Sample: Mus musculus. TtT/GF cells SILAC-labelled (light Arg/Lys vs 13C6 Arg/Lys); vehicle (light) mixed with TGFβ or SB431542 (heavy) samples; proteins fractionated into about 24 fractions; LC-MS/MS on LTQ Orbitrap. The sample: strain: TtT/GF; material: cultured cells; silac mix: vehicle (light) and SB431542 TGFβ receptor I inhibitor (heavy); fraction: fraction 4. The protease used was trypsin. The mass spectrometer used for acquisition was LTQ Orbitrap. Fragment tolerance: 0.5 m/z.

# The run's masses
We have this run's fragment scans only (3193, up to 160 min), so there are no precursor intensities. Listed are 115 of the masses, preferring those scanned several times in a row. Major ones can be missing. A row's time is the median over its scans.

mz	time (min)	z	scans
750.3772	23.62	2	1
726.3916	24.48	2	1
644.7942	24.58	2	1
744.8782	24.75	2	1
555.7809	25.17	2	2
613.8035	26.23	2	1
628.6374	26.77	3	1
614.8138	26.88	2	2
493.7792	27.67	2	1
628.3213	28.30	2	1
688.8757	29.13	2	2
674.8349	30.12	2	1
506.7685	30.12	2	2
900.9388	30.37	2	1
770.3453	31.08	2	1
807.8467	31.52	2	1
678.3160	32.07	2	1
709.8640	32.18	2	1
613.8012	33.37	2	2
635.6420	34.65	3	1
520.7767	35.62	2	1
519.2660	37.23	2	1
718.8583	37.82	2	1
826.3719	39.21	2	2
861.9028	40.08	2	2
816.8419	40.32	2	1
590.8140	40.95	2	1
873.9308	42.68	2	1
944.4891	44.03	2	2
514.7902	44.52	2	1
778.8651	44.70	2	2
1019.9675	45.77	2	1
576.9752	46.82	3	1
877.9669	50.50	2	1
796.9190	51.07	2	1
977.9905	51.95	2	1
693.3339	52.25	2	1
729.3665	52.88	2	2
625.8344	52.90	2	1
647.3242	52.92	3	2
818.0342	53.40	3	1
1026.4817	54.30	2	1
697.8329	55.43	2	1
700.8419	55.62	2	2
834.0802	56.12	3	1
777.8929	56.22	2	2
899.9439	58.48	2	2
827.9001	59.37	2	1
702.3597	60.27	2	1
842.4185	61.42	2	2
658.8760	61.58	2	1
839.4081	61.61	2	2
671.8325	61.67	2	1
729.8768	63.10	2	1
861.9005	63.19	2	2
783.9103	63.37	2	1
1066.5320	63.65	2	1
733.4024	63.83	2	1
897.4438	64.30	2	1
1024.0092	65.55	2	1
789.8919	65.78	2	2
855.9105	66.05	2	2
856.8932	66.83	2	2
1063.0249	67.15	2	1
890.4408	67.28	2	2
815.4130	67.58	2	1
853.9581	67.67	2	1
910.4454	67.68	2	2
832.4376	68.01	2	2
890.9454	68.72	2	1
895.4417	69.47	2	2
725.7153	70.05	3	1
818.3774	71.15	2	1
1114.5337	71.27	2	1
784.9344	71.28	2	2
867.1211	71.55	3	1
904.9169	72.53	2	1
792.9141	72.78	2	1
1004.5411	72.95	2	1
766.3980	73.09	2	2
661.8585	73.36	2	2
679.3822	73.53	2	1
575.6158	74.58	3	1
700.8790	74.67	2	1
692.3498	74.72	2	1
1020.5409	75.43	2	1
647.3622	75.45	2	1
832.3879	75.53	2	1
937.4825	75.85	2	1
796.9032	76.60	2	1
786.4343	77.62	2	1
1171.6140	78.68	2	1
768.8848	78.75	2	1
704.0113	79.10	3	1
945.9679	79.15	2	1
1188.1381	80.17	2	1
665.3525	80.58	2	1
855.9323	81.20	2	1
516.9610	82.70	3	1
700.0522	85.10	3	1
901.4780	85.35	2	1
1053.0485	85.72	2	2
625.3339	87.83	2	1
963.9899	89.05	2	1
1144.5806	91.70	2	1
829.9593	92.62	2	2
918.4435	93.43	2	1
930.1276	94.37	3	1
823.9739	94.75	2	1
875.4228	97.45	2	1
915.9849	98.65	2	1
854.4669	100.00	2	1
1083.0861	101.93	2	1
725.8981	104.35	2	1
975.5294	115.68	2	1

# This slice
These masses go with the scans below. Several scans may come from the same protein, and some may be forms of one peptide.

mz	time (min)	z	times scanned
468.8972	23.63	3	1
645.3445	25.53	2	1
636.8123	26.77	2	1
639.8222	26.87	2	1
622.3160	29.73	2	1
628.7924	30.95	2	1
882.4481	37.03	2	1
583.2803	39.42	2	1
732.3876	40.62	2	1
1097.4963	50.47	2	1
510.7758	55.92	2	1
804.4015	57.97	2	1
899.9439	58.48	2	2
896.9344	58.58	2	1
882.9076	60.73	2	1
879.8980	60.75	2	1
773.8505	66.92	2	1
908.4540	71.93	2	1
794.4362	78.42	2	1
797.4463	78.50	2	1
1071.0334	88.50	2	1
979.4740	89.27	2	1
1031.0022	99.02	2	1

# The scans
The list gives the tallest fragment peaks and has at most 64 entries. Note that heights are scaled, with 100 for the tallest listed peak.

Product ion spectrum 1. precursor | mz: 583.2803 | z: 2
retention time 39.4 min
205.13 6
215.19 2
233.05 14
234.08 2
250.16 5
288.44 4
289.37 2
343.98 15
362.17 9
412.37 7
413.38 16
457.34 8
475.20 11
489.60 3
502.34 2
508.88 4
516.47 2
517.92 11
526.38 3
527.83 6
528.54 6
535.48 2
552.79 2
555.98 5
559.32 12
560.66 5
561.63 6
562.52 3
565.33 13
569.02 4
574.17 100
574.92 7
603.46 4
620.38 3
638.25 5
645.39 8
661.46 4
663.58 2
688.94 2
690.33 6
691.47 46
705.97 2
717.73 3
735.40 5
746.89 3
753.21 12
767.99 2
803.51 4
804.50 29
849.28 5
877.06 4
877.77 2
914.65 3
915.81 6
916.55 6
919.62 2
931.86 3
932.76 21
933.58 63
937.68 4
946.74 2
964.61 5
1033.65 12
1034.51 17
Peptide: MTELYDYPK(+6) (99%)
Protein: Prolyl endopeptidase (Prep, Q9QUR6)
Annotated peaks: 574.17 = parent-H2O++, 933.58 = y7+, 691.47 = y5+, 804.50 = y6+, 1034.51 = y8+, 413.38 = y3+, 343.98 = b3-H2O+, 233.05 = b2+, 753.21 = b6+, 517.92 = y8++, 475.20 = b4+, 362.17 = b3+, 457.34 = b4-H2O+, 205.13 = a2+, 250.16 = y2+, 638.25 = b5+, 735.40 = b6-H2O+, 620.38 = b5-H2O+, 215.19 = b2-H2O+

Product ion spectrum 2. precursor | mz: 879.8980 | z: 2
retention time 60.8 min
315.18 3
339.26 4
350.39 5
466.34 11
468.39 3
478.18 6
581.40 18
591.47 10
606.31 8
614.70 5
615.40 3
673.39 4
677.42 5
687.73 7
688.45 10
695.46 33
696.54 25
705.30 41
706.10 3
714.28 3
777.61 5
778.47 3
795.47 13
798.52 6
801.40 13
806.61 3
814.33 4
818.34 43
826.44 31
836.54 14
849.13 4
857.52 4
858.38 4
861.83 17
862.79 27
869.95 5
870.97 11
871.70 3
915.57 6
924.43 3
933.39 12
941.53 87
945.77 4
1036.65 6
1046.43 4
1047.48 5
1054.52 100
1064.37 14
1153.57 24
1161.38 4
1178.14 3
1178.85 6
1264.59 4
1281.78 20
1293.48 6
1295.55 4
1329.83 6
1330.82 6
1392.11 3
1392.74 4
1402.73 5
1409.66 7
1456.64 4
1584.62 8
Peptide: YWQQVIDMNDYQR (99%)
Protein: UDP-glucose 6-dehydrogenase (Ugdh, O70475)
Annotated peaks: 1054.52 = y8+, 941.53 = y7+, 818.34 = b6+, 705.30 = b5+, 695.46 = y5+, 826.44 = y6+, 1153.57 = y9+, 1281.78 = y10+, 581.40 = y4+, 1064.37 = b8+, 801.40 = b6-NH3+, 933.39 = b7+, 466.34 = y3+, 870.97 = parent-H2O++, 688.45 = b5-NH3+, 1584.62 = b12+, 606.31 = b4+, 1409.66 = y11+, 798.52 = y12++, 478.18 = b3+, 915.57 = b7-H2O+, 1293.48 = b10+, 350.39 = b2+, 1047.48 = b8-NH3+, 1264.59 = y10-NH3+, 1456.64 = b11+, 1392.74 = y11-NH3+, 1046.43 = b8-H2O+, 924.43 = y7-NH3+

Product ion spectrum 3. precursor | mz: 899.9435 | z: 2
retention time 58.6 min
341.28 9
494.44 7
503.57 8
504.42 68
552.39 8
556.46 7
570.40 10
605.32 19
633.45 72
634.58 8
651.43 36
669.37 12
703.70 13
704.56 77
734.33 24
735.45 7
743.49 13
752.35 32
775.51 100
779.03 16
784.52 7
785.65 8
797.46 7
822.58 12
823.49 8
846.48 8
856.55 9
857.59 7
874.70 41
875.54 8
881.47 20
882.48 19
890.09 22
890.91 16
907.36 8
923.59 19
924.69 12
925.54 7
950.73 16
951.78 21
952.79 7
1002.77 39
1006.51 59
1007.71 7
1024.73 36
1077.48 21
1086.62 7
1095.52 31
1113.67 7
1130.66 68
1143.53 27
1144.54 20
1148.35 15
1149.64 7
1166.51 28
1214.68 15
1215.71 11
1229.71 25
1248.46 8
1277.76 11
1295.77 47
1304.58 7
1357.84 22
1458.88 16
Peptide: ELAQQVQQVAAEYC(cam)R(+6) (99%)
Protein: Probable ATP-dependent RNA helicase DDX5 (Ddx5, Q61656)
Annotated peaks: 775.51 = y6+, 704.56 = y5+, 633.45 = y4+, 504.42 = y3+, 1130.66 = y9+, 1295.77 = b12+, 874.70 = y7+, 1002.77 = y8+, 651.43 = b6-H2O+, 1024.73 = b9+, 1229.71 = y10+, 1357.84 = y11+, 779.03 = y13++, 1458.88 = b13+, 743.49 = y12++, 669.37 = b6+, 1277.76 = b12-H2O+, 570.40 = b5+, 856.55 = y7-H2O+, 341.28 = y2+, 634.58 = y4+ 13C, 552.39 = b5-H2O+, 875.54 = y7+ 13C, 797.46 = b7+, 1113.67 = y9-NH3+, 1149.64 = b11-NH3+

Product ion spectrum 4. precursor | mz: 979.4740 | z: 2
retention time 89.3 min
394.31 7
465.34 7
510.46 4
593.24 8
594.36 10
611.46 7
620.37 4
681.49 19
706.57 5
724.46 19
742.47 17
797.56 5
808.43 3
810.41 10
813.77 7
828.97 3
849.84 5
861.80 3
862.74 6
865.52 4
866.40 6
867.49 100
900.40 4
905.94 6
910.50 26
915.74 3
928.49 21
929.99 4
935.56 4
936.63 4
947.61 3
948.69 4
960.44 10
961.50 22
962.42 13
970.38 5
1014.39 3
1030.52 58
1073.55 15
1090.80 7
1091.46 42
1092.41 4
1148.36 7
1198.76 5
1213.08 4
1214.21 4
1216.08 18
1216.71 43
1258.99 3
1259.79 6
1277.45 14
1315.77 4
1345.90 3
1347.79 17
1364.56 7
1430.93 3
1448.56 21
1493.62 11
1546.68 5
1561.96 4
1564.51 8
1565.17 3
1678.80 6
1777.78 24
Peptide: GPELLTMW(ox)FGESEANVR(+6) (95%) / GPELLTM(ox)WFGESEANVR(+6) (5%)
Protein: Transitional endoplasmic reticulum ATPase (Vcp, Q01853)
Annotated peaks (best match): 867.49 = y8+, 1216.71 = y10+, 1091.46 = b9+, 1777.78 = b16+, 1448.56 = y12+, 681.49 = y6+, 724.46 = b7-H2O+, 742.47 = b7+, 1347.79 = y11+, 1073.55 = b9-H2O+, 1277.45 = b11+, 1493.62 = b13+, 810.41 = y7+, 594.36 = y5+, 593.24 = b6-H2O+, 1564.51 = b14+, 1148.36 = b10+, 394.31 = y3+, 465.34 = y4+, 1364.56 = b12+, 611.46 = b6+, 1678.80 = b15+, 1546.68 = b14-H2O+, 970.38 = parent-H2O++, 510.46 = b5+, 1092.41 = b9+ 13C, 1014.39 = y9+

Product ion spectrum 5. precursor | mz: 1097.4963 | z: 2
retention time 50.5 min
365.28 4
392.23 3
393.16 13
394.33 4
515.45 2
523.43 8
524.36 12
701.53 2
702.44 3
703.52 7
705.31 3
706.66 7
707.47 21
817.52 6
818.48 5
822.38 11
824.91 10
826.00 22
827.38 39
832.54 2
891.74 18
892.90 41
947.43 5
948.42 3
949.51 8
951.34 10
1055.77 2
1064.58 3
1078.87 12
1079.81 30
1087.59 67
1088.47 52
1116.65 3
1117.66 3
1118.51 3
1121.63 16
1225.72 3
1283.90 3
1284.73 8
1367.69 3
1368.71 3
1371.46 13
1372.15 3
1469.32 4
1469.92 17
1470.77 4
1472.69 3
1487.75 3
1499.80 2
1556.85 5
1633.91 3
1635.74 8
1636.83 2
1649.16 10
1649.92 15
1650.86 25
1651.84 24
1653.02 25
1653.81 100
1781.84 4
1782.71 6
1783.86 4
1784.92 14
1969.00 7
Peptide: QPAIMPGQSYGLEDGSC(cam)SYK(+6) (99%)
Protein: Heterogeneous nuclear ribonucleoprotein L (Hnrnpl, Q8R081)
Annotated peaks: 1653.81 = y15+, 892.90 = y16++, 827.38 = y15++, 707.47 = y6+, 1469.92 = b14-H2O+, 1121.63 = y10+, 1784.92 = y16+, 393.16 = b4-NH3+, 1371.46 = y12+, 524.36 = b5-NH3+, 822.38 = y7+, 951.34 = y8+, 1284.73 = y11+, 1635.74 = y15-H2O+, 523.43 = b5-H2O+, 949.51 = y17++, 1969.00 = y18+, 1556.85 = y14+, 394.33 = b4-NH3+ 13C, 1487.75 = b14+, 1225.72 = b12-H2O+, 392.23 = b4-H2O+, 1064.58 = y9+, 1499.80 = y13+, 1055.77 = b10-H2O+

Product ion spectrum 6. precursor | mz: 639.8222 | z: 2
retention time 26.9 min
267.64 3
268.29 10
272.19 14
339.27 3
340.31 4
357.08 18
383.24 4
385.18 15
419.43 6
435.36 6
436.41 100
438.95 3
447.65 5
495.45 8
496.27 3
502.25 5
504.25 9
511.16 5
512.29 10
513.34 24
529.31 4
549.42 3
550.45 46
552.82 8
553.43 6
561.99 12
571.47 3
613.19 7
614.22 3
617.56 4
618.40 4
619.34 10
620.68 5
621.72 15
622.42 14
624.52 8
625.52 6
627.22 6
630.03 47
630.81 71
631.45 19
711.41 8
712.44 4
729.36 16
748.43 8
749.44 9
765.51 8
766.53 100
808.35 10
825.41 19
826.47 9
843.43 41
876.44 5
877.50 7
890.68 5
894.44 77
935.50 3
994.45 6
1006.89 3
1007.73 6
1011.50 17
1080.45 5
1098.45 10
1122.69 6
Peptide: GVDLQESNPASR(+6) (99%)
Protein: Ras-related protein Rab-5C (Rab5c, P35278)
Annotated peaks: 766.53 = y7+, 436.41 = y4+, 894.44 = y8+, 630.81 = parent-H2O++, 550.45 = y5+, 843.43 = b8+, 513.34 = b5+, 825.41 = b8-H2O+, 1011.50 = b10+, 729.36 = b7+, 385.18 = b4+, 272.19 = b3+, 561.99 = y10++, 619.34 = y6-H2O+, 268.29 = y2+, 1098.45 = b11+, 504.25 = y9++, 749.44 = y7-NH3+, 495.45 = b5-H2O+ or y9-H2O++, 552.82 = y10-H2O++, 748.43 = y7-H2O+, 711.41 = b7-H2O+, 877.50 = y8-NH3+, 1122.69 = y10+, 1007.73 = y9+, 419.43 = y4-NH3+, 994.45 = b10-NH3+, 1080.45 = b11-H2O+, 876.44 = y8-H2O+, 339.27 = y3+

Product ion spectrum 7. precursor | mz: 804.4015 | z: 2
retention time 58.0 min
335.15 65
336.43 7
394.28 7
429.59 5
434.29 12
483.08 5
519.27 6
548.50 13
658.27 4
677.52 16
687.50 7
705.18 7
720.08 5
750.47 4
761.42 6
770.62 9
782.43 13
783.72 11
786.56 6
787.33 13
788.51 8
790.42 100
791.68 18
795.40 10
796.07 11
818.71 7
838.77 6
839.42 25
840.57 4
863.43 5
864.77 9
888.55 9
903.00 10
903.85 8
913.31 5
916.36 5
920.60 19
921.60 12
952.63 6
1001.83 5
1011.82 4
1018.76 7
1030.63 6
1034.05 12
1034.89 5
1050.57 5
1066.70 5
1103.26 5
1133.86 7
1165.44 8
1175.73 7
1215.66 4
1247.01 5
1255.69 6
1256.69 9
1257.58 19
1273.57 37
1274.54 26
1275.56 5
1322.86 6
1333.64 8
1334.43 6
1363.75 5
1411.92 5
Peptide: LMGC(cam)QDILENVPGR(+6) (99%)
Protein: Serine/threonine-protein kinase N2 (Pkn2, Q8BWW9)
Annotated peaks: 790.42 = y7+, 335.15 = y3+, 1273.57 = b11+, 1274.54 = b11+ 13C, 677.52 = y6+, 548.50 = y5+, 434.29 = y4+, 795.40 = parent-H2O++, 705.18 = b6+, 1255.69 = b11-H2O+, 1363.75 = y12+

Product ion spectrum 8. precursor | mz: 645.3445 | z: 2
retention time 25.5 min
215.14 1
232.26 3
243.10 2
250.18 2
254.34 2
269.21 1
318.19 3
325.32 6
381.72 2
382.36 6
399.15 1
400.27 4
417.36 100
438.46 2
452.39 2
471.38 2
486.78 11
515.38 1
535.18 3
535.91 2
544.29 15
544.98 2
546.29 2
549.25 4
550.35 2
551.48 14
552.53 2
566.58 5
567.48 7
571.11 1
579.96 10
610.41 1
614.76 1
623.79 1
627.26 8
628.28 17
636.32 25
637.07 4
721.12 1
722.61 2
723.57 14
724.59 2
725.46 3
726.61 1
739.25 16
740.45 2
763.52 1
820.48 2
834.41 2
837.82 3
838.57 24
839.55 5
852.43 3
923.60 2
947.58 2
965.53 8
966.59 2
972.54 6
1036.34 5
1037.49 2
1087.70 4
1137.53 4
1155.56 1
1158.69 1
Peptide: MADK(+6)DGDLIATK(+6) (99%)
Protein: Calumenin (Calu, O35887)
Annotated peaks: 636.32 = parent-H2O++, 838.57 = y8+, 739.25 = b7+, 544.29 = y10++, 551.48 = y5+, 723.57 = y7+, 486.78 = y9++, 579.96 = y11++, 965.53 = b9+, 567.48 = b5+, 325.32 = y3+, 972.54 = y9+, 839.55 = y8+ 13C, 1087.70 = y10+, 1137.53 = b11+, 549.25 = b5-H2O+, 852.43 = b8+, 318.19 = b3+, 834.41 = b8-H2O+, 438.46 = y4+, 552.53 = y5+ 13C, 254.34 = y2+, 724.59 = y7+ 13C, 966.59 = b9+ 13C

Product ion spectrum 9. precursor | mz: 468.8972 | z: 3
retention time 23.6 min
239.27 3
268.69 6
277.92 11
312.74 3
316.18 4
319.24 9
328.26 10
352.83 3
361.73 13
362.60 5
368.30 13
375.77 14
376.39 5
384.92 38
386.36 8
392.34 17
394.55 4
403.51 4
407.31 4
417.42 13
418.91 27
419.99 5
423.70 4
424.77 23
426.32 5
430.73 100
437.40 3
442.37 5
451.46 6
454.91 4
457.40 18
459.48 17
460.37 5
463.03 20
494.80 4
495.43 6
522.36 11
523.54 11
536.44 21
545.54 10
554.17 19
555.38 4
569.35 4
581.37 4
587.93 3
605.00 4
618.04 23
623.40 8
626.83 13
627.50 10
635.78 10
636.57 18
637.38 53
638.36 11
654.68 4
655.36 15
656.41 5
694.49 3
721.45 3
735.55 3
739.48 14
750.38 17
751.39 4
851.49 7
Peptide: DDR(+6)EDITHTYK(+6) (99%)
Protein: Protein-glutamine gamma-glutamyltransferase 2 (Tgm2, P21981)
Annotated peaks: 430.73 = y10+++, 637.38 = b5+, 384.92 = y6++, 618.04 = b10-H2O++, 536.44 = b9-H2O++ or y4-H2O+, 463.03 = parent-H2O+++, 554.17 = y4+, 750.38 = b6+, 655.36 = y5+, 375.77 = b6++ or y6-H2O++, 417.42 = y3+ or b7-H2O++, 626.83 = b10++, 522.36 = b4+, 638.36 = b5+ 13C, 277.92 = y4++, 328.26 = y5++, 545.54 = b9++, 319.24 = b5++ or y5-H2O++, 851.49 = b7+, 442.37 = y7++, 426.32 = b7++, 656.41 = y5+ 13C, 494.80 = b8++, 751.39 = b6+ 13C, 316.18 = y2+, 587.93 = y9++

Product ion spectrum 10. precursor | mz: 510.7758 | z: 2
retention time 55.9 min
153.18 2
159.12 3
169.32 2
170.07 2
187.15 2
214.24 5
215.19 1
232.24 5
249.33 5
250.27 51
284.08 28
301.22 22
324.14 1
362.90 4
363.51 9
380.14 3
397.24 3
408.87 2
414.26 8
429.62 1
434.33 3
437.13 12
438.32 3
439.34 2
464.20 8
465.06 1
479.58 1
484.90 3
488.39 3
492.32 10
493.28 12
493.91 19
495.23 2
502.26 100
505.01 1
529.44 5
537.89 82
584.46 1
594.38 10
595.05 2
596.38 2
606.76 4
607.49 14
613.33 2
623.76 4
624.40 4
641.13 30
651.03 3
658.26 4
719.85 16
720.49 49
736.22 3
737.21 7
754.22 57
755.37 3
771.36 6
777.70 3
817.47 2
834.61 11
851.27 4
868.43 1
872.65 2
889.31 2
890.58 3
Peptide: WNLDELPK(+6) (99%)
Protein: Probable ATP-dependent RNA helicase DDX5 (Ddx5, Q61656)
Annotated peaks: 502.26 = parent-H2O++, 250.27 = y2+, 720.49 = y6+, 284.08 = b2-NH3+, 301.22 = b2+, 607.49 = y5+, 834.61 = y7+, 492.32 = y4+, 363.51 = y3+, 414.26 = b3+, 771.36 = b6+, 232.24 = y2-H2O+, 529.44 = b4+, 658.26 = b5+, 397.24 = b3-NH3+, 153.18 = y1+

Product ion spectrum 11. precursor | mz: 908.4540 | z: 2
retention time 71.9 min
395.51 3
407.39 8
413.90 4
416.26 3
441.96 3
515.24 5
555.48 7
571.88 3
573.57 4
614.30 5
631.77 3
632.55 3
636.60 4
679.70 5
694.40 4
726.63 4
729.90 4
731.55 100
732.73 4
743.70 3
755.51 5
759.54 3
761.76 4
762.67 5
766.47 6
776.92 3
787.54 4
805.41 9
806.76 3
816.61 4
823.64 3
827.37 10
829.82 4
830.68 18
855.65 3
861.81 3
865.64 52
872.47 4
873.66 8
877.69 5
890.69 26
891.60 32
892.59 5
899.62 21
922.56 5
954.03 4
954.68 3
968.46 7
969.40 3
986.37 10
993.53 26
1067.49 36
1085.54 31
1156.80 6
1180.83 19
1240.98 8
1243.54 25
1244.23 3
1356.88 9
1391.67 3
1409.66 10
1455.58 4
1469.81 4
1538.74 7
Peptide: EC(cam)GLLSYYVPQVEPR(+6) (99%)
Protein: Small ribosomal subunit protein mS40 (Mrps18b, Q99N84)
Annotated peaks: 731.55 = y6+, 1067.49 = b9-H2O+, 1085.54 = b9+, 993.53 = y8+, 1243.54 = y10+, 899.62 = parent-H2O++, 830.68 = y7+, 1409.66 = b12+, 986.37 = b8+, 805.41 = b7-H2O+, 1356.88 = y11+, 407.39 = y3+, 1538.74 = b13+, 968.46 = b8-H2O+, 555.48 = b5-H2O+, 1156.80 = y9+, 732.73 = y6+ 13C, 1469.81 = y12+, 969.40 = b8-H2O+ 13C, 1391.67 = b12-H2O+

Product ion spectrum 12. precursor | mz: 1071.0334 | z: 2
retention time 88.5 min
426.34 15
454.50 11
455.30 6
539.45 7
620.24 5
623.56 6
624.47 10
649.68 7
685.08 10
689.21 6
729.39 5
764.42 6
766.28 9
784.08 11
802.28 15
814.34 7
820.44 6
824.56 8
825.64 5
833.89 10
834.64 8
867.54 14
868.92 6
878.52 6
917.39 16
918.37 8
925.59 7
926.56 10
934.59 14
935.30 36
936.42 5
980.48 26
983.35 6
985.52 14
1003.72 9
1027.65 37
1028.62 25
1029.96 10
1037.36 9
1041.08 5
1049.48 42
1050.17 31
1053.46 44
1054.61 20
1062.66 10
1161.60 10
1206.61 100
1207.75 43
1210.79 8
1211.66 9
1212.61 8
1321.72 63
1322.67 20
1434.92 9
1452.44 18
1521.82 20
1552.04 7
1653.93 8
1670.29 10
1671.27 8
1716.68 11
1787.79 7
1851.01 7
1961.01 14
Peptide: TATC(cam)WSLDPELTNILASSR(+6) (99%)
Protein: Angiotensin-converting enzyme (Ace, P09470)
Annotated peaks: 1206.61 = y11+, 1321.72 = y12+, 1207.75 = y11+ 13C, 935.30 = b8+, 980.48 = y9+, 1521.82 = y14+, 1322.67 = y12+ 13C, 917.39 = b8-H2O+, 802.28 = b7-H2O+, 426.34 = y4+, 867.54 = y8+, 1961.01 = b18+, 934.59 = y16++, 1161.60 = b10+, 766.28 = y7+, 1434.92 = y13+, 918.37 = b8-H2O+ 13C, 925.59 = y16-H2O++, 1851.01 = y16-NH3+, 539.45 = y5+, 689.21 = b6-H2O+, 820.44 = b7+, 620.24 = b5+, 936.42 = b8+ 13C

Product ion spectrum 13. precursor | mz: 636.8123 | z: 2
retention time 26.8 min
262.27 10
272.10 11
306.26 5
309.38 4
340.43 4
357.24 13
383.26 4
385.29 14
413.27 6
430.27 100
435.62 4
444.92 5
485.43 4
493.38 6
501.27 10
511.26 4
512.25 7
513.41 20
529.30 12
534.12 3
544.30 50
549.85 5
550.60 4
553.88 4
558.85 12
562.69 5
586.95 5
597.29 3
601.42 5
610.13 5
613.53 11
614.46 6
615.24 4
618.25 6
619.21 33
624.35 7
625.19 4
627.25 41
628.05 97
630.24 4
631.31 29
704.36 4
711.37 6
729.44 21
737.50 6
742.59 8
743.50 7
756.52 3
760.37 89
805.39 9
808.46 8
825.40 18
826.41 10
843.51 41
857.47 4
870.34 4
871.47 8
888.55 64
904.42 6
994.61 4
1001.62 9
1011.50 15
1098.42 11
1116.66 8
Relative to scan 6, the neutral mass is about 6.02 Da lighter. Recurring here: scan 6's b3+, b4+, b5+, b7+, b8+, b10+ and b11+. Shifted by that mass: scan 6's y2+ to 262.27, y4+ to 430.27, y5+ to 544.30, y7+ to 760.37, y8+ to 888.55.
Peptide: GVDLQESNPASR (99%)
Protein: Ras-related protein Rab-5C (Rab5c, P35278)
Annotated peaks: 430.27 = y4+, 628.05 = parent-H2O++, 760.37 = y7+, 888.55 = y8+, 544.30 = y5+, 843.51 = b8+, 631.31 = y6+, 729.44 = b7+, 513.41 = b5+, 825.40 = b8-H2O+, 1011.50 = b10+, 385.29 = b4+, 357.24 = a4+, 558.85 = y10++, 272.10 = b3+, 1098.42 = b11+, 262.27 = y2+, 501.27 = y9++, 1001.62 = y9+, 871.47 = y8-NH3+, 1116.66 = y10+, 624.35 = b6-H2O+, 711.37 = b7-H2O+, 413.27 = y4-NH3+, 444.92 = y8++, 485.43 = a5+, 994.61 = b10-NH3+

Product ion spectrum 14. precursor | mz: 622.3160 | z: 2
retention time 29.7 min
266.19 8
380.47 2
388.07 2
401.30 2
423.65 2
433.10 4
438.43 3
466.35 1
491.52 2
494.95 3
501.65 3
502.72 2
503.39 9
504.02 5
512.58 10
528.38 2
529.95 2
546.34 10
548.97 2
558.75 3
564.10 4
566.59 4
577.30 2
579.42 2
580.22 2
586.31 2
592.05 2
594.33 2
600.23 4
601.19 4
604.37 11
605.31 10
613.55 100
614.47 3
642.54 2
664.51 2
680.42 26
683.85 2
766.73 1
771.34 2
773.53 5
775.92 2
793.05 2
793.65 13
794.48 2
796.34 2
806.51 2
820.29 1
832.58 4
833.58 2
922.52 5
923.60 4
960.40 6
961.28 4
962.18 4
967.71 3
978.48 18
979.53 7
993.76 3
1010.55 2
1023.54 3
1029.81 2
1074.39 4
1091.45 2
Peptide: YGTELNQGDLK(+6) (99%)
Protein: Striatin-3 (Strn3, Q9ERG2)
Annotated peaks: 613.55 = parent-H2O++, 680.42 = y6+, 978.48 = b9+, 793.65 = y7+, 546.34 = b5-H2O+, 512.58 = y9++, 503.39 = y9-H2O++, 266.19 = y2+, 979.53 = b9+ 13C, 960.40 = b9-H2O+, 922.52 = y8+, 961.28 = b9-H2O+ 13C, 1074.39 = b10-NH3+, 433.10 = b4-H2O+, 1023.54 = y9+, 438.43 = y4+, 794.48 = y7+ 13C

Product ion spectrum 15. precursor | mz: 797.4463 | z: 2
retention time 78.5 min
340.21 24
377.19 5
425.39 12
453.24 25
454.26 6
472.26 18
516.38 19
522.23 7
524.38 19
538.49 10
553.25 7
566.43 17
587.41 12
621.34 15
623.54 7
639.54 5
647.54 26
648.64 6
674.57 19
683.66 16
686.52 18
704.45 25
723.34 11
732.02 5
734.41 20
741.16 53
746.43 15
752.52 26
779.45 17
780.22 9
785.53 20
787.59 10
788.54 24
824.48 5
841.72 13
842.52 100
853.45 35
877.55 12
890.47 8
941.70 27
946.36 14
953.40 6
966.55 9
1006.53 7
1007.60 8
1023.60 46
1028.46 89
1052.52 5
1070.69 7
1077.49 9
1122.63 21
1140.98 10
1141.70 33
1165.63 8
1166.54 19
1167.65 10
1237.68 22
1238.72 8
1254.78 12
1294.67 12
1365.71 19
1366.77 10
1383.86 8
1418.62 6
Peptide: IPELLSVGVVDSMTK(+6) (99%)
Protein: Leukocyte elastase inhibitor A (Serpinb1a, Q9D154)
Annotated peaks: 842.52 = y8+, 1028.46 = y10+, 741.16 = y14++, 1141.70 = y11+, 941.70 = y9+, 752.52 = b7+, 453.24 = b4+, 340.21 = b3+, 788.54 = parent-H2O++, 1237.68 = y12-NH3+, 1122.63 = b11+, 734.41 = b7-H2O+, 785.53 = y7+, 1365.71 = y13-H2O+, 472.26 = y4+, 686.52 = y6+, 566.43 = b5+, 425.39 = a4+, 1254.78 = y12+, 587.41 = y5+, 1366.77 = y13-H2O+ 13C, 538.49 = a5+, 1238.72 = y12-NH3+ 13C, 890.47 = b9-H2O+, 1007.60 = b10+, 1383.86 = y13+, 824.48 = y8-H2O+, 732.02 = y14-H2O++

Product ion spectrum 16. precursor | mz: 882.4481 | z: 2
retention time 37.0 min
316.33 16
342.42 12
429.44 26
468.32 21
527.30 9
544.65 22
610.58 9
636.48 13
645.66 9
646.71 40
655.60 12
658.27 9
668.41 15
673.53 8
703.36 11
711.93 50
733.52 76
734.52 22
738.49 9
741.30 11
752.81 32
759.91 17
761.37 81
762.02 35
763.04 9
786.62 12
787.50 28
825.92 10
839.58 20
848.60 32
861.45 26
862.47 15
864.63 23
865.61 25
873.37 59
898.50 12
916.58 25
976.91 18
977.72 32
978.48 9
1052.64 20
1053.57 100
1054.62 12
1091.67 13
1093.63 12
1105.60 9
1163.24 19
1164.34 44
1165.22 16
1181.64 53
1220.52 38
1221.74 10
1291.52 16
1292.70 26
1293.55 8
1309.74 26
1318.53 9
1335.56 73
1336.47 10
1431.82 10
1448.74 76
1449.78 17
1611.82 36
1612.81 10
Peptide: IEVLQQHENEDIYK(+6) (99%)
Protein: Importin subunit alpha-4 (Kpna3, O35344)
Annotated peaks: 1053.57 = y8+, 761.37 = y12++, 1448.74 = b12+, 1335.56 = b11+, 873.37 = parent-H2O++, 1181.64 = y9+, 711.93 = y11++, 1220.52 = b10+, 1611.82 = b13+, 977.72 = b8+, 848.60 = b7+, 787.50 = y6+, 1292.70 = y10-NH3+, 429.44 = y3+, 1309.74 = y10+, 916.58 = y7+, 1449.78 = b12+ 13C, 316.33 = y2+, 668.41 = b11++, 1091.67 = b9+, 898.50 = y7-H2O+, 1054.62 = y8+ 13C, 342.42 = b3+, 1612.81 = b13+ 13C, 1336.47 = b11+ 13C, 1431.82 = b12-NH3+, 825.92 = y13++, 527.30 = y8++ or y4-NH3+, 673.53 = y5+, 1293.55 = y10-NH3+ 13C

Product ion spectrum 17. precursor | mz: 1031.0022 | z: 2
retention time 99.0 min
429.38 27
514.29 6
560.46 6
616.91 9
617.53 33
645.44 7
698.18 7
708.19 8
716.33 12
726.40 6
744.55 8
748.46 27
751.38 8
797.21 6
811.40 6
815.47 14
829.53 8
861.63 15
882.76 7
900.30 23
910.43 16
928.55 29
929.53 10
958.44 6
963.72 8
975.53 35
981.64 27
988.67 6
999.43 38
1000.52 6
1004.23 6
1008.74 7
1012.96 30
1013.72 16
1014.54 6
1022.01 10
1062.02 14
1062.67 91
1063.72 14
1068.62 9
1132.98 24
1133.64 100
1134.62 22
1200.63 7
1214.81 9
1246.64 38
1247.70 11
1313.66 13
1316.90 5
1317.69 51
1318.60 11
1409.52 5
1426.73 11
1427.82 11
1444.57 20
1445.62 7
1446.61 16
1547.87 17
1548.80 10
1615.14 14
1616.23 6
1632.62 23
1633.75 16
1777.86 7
Peptide: VPSTETEALASNLMGMFEK(+6) (99%)
Protein: Rab GDP dissociation inhibitor alpha (Gdi1, P50396)
Annotated peaks: 1133.64 = y10+, 1062.67 = y9+, 1317.69 = y12+, 1246.64 = y11+, 999.43 = b10+, 975.53 = y8+, 617.53 = y5+, 928.55 = b9+, 981.64 = b10-H2O+ or y18++, 748.46 = y6+, 429.38 = y3+, 1632.62 = b16+, 1134.62 = y10+ 13C, 1444.57 = b14+, 1547.87 = y14+, 1633.75 = b16+ 13C, 910.43 = b9-H2O+, 1446.61 = y13+, 861.63 = y7+, 1063.72 = y9+ 13C, 815.47 = b8+, 1313.66 = b13+, 716.33 = a7+, 1247.70 = y11+ 13C, 1318.60 = y12+ 13C, 1426.73 = b14-H2O+, 1022.01 = parent-H2O++, 1548.80 = y14+ 13C, 929.53 = b9+ 13C, 1068.62 = b11-H2O+, 744.55 = b7+, 1445.62 = b14+ 13C, 1200.63 = b12+, 1777.86 = y16+, 514.29 = b5+, 1000.52 = b10+ 13C, 560.46 = y4+, 726.40 = b7-H2O+, 958.44 = y8-NH3+

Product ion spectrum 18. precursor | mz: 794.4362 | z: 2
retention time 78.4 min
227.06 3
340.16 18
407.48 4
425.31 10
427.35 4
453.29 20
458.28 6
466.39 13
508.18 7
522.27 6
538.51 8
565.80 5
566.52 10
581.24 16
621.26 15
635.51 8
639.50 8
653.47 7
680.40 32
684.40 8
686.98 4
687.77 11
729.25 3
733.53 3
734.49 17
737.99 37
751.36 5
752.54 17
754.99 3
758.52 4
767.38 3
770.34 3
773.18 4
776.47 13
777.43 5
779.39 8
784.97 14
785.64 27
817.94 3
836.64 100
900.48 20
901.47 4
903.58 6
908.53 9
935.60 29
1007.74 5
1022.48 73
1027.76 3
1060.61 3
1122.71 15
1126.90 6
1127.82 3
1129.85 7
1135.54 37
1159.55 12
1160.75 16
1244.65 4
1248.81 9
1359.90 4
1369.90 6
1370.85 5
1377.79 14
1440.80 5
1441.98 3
Against scan 15, the neutral mass is about 6.02 Da lighter. Recurring here: scan 15's b3+, b4+, b5+, b7+, b10+ and b11+. Moved by the same mass: that scan's y4+ to 466.39, y5+ to 581.24, y6+ to 680.40, y7+ to 779.39, y8+ to 836.64.
Peptide: IPELLSVGVVDSMTK (99%)
Protein: Leukocyte elastase inhibitor A (Serpinb1a, Q9D154)
Annotated peaks: 836.64 = y8+, 1022.48 = y10+, 1135.54 = y11+, 737.99 = y14++, 680.40 = y6+, 935.60 = y9+, 785.64 = parent-H2O++, 453.29 = b4+, 340.16 = b3+, 734.49 = b7-H2O+, 752.54 = b7+, 581.24 = y5+, 1122.71 = b11+, 1377.79 = y13+, 466.39 = y4+, 566.52 = b5+, 425.31 = a4+, 1248.81 = y12+, 908.53 = b9+, 635.51 = b6-H2O+, 779.39 = y7+, 538.51 = a5+, 653.47 = b6+, 1007.74 = b10+, 1359.90 = y13-H2O+

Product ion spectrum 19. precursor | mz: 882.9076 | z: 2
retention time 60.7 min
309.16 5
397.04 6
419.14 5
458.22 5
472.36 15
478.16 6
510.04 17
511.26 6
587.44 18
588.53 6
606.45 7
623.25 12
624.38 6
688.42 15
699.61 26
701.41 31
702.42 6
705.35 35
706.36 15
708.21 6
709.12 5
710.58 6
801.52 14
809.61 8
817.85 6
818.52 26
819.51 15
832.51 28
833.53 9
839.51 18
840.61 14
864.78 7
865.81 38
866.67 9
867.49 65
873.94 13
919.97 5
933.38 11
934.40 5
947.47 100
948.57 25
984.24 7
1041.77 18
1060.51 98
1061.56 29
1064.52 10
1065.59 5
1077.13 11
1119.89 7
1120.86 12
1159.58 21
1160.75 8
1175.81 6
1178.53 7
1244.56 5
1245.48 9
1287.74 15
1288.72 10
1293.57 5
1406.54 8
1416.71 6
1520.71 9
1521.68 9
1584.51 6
Against scan 2, the neutral mass is about 6.02 Da heavier. The peaks in common include scan 2's b3+, b4+, b5+, b6+, b8+ and b10+. Moved by the same mass: scan 2's y3+ to 472.36, y4+ to 587.44, y5+ to 701.41, y6+ to 832.51, y7+ to 947.47.
Peptide: YWQQVIDMNDYQR(+6) (99%)
Protein: UDP-glucose 6-dehydrogenase (Ugdh, O70475)
Annotated peaks: 947.47 = y7+, 1060.51 = y8+, 705.35 = b5+, 701.41 = y5+, 1061.56 = y8+ 13C, 832.51 = y6+, 818.52 = b6+, 699.61 = y11-H2O++, 948.57 = y7+ 13C, 1159.58 = y9+, 587.44 = y4+, 706.36 = b5+ 13C, 819.51 = b6+ 13C, 1287.74 = y10+, 688.42 = b5-NH3+, 472.36 = y3+, 801.52 = b6-NH3+ or y12++, 873.94 = parent-H2O++, 1064.52 = b8+, 1288.72 = y10+ 13C, 833.53 = y6+ 13C, 1160.75 = y9+ 13C, 606.45 = b4+, 1178.53 = b9+, 478.16 = b3+, 702.42 = y5+ 13C, 588.53 = y4+ 13C, 1065.59 = b8+ 13C, 1293.57 = b10+, 309.16 = y2+

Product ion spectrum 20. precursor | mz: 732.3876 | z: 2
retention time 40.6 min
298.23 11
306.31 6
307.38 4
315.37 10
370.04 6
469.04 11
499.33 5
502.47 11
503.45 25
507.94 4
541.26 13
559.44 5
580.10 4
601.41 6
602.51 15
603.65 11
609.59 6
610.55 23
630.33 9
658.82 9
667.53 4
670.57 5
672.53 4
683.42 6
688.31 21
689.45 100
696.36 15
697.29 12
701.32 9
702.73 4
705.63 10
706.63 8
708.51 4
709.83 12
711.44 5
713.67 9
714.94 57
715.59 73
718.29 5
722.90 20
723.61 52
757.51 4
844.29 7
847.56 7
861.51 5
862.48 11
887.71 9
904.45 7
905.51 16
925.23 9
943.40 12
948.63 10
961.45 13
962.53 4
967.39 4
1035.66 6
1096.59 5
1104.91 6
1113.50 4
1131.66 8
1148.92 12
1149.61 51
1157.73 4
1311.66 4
Peptide: SAAESISESVPVGPK(+6) (75%) / something unlisted (25%)
Protein: Ubiquitin carboxyl-terminal hydrolase 5 (Usp5, P56399), if the peptide is right
Annotated peaks: 689.45 = y7+, 723.61 = parent-H2O++, 503.45 = y5+, 905.51 = y9+, 602.51 = y6+, 961.45 = b10+, 541.26 = b6-H2O+, 943.40 = b10-H2O+, 862.48 = b9+, 559.44 = b6+, 672.53 = y7-NH3+, 1311.66 = b14+, 757.51 = b8-H2O+, 1157.73 = b12+, 962.53 = b10+ 13C

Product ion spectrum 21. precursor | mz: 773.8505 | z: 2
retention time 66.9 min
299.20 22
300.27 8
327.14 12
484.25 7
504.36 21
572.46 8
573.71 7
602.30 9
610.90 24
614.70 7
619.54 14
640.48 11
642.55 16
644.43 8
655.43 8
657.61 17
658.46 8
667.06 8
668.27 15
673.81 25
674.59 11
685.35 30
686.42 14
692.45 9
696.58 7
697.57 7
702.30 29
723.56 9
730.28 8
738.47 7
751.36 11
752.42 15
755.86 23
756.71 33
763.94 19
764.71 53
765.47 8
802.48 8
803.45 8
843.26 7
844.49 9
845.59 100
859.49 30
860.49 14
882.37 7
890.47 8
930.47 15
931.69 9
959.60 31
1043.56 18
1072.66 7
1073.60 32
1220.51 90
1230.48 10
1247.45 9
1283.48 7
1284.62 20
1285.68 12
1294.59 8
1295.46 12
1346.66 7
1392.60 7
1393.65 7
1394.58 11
Peptide: YYFNNPEDGFFK(+6) (99%)
Protein: ER membrane protein complex subunit 3 (Emc3, Q99KI3)
Annotated peaks: 845.59 = y7+, 1220.51 = y10+, 764.71 = parent-H2O++, 1073.60 = y9+, 959.60 = y8+, 685.35 = b5-NH3+, 702.30 = b5+, 610.90 = y10++, 299.20 = a2+, 504.36 = y4+, 1043.56 = b8+, 686.42 = b5-NH3+ 13C, 619.54 = y5+, 327.14 = b2+, 1394.58 = b11+, 1230.48 = b10-NH3+, 692.45 = y11++, 1247.45 = b10+, 1072.66 = a9+

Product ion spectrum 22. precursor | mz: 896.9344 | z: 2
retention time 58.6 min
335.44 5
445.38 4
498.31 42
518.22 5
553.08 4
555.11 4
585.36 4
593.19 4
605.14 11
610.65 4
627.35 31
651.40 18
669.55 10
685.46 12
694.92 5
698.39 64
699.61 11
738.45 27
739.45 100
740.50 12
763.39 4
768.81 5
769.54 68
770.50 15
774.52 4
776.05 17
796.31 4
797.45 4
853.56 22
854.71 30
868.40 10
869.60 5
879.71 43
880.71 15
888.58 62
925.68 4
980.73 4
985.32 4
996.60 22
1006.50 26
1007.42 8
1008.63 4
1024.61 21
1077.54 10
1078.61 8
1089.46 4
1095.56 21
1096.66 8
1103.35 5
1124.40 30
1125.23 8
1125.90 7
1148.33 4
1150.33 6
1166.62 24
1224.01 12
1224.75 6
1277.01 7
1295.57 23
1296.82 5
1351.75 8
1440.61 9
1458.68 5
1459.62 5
Compared with scan 3, the neutral mass is about 6.02 Da lighter. Recurring here: that scan's b6+, b9+, b12+ and b13+. Shifted by that mass: that scan's y2+ to 335.44, y3+ to 498.31, y4+ to 627.35, y5+ to 698.39, y6+ to 769.54.
Peptide: ELAQQVQQVAAEYC(cam)R (99%)
Protein: Probable ATP-dependent RNA helicase DDX5 (Ddx5, Q61656)
Annotated peaks: 769.54 = y6+, 698.39 = y5+, 498.31 = y3+, 627.35 = y4+, 1124.40 = y9+, 1006.50 = b9-H2O+, 1166.62 = b11+, 1295.57 = b12+, 996.60 = y8+, 1095.56 = b10+, 1024.61 = b9+, 651.40 = b6-H2O+, 776.05 = y13++, 770.50 = y6+ 13C, 868.40 = y7+, 669.55 = b6+, 1077.54 = b10-H2O+, 1440.61 = b13-H2O+, 1125.23 = y9+ 13C, 1096.66 = b10+ 13C, 1007.42 = b9-H2O+ 13C, 1351.75 = y11+, 1458.68 = b13+, 869.60 = y7+ 13C, 335.44 = y2+, 1459.62 = b13+ 13C, 925.68 = b8+

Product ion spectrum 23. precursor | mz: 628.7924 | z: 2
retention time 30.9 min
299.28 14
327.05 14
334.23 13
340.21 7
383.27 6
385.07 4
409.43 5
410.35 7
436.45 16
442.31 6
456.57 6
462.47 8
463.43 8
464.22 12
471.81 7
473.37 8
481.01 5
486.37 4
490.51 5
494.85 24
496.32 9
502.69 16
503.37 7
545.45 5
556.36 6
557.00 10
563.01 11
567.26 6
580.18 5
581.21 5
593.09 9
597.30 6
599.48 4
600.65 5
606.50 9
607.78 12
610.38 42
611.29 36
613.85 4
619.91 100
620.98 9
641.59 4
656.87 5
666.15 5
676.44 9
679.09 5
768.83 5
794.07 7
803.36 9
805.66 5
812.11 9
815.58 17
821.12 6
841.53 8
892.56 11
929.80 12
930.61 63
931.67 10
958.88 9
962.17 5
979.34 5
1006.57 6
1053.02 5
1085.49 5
Peptide: YYDDTYPSVK(+6) (98%)
Protein: Coatomer subunit zeta-1 (Copz1, P61924)
Annotated peaks: 619.91 = parent-H2O++, 930.61 = y8+, 815.58 = y7+, 436.45 = y4+, 299.28 = a2+, 931.67 = y8+ 13C, 803.36 = b6-H2O+, 442.31 = b3+, 599.48 = y5+

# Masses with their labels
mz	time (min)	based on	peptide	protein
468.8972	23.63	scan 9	DDR(+6)EDITHTYK(+6)	Tgm2
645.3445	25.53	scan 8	MADK(+6)DGDLIATK(+6)	Calu
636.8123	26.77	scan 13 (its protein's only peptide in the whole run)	GVDLQESNPASR	Rab5c (rests on one peptide)
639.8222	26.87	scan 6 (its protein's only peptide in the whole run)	GVDLQESNPASR(+6)	Rab5c (rests on one peptide)
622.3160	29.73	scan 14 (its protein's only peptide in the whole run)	YGTELNQGDLK(+6)	Strn3 (rests on one peptide)
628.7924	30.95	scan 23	YYDDTYPSVK(+6)	Copz1
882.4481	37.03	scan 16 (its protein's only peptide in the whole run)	IEVLQQHENEDIYK(+6)	Kpna3 (rests on one peptide)
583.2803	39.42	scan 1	MTELYDYPK(+6)	Prep
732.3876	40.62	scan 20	SAAESISESVPVGPK(+6) (uncertain)	Usp5, if the peptide is right
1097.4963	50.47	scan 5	QPAIMPGQSYGLEDGSC(cam)SYK(+6)	Hnrnpl
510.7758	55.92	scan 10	WNLDELPK(+6)	Ddx5
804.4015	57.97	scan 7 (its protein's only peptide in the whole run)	LMGC(cam)QDILENVPGR(+6)	Pkn2 (rests on one peptide)
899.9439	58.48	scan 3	ELAQQVQQVAAEYC(cam)R(+6)	Ddx5
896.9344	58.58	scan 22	ELAQQVQQVAAEYC(cam)R	Ddx5
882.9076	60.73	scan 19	YWQQVIDMNDYQR(+6)	Ugdh
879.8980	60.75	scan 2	YWQQVIDMNDYQR	Ugdh
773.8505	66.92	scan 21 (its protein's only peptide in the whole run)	YYFNNPEDGFFK(+6)	Emc3 (rests on one peptide)
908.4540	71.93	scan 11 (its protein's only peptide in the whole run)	EC(cam)GLLSYYVPQVEPR(+6)	Mrps18b (rests on one peptide)
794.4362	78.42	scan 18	IPELLSVGVVDSMTK	Serpinb1a
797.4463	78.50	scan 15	IPELLSVGVVDSMTK(+6)	Serpinb1a
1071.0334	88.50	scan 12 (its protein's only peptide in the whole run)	TATC(cam)WSLDPELTNILASSR(+6)	Ace (rests on one peptide)
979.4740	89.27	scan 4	GPELLTMW(ox)FGESEANVR(+6) (site uncertain)	Vcp
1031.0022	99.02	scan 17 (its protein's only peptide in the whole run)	VPSTETEALASNLMGMFEK(+6)	Gdi1 (rests on one peptide)

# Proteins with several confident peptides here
- Scans 3, 10 and 22: 2 peptides of Probable ATP-dependent RNA helicase DDX5 (Ddx5, Q61656). These scans cover residues 46-53 and 178-192 of its 614 residues.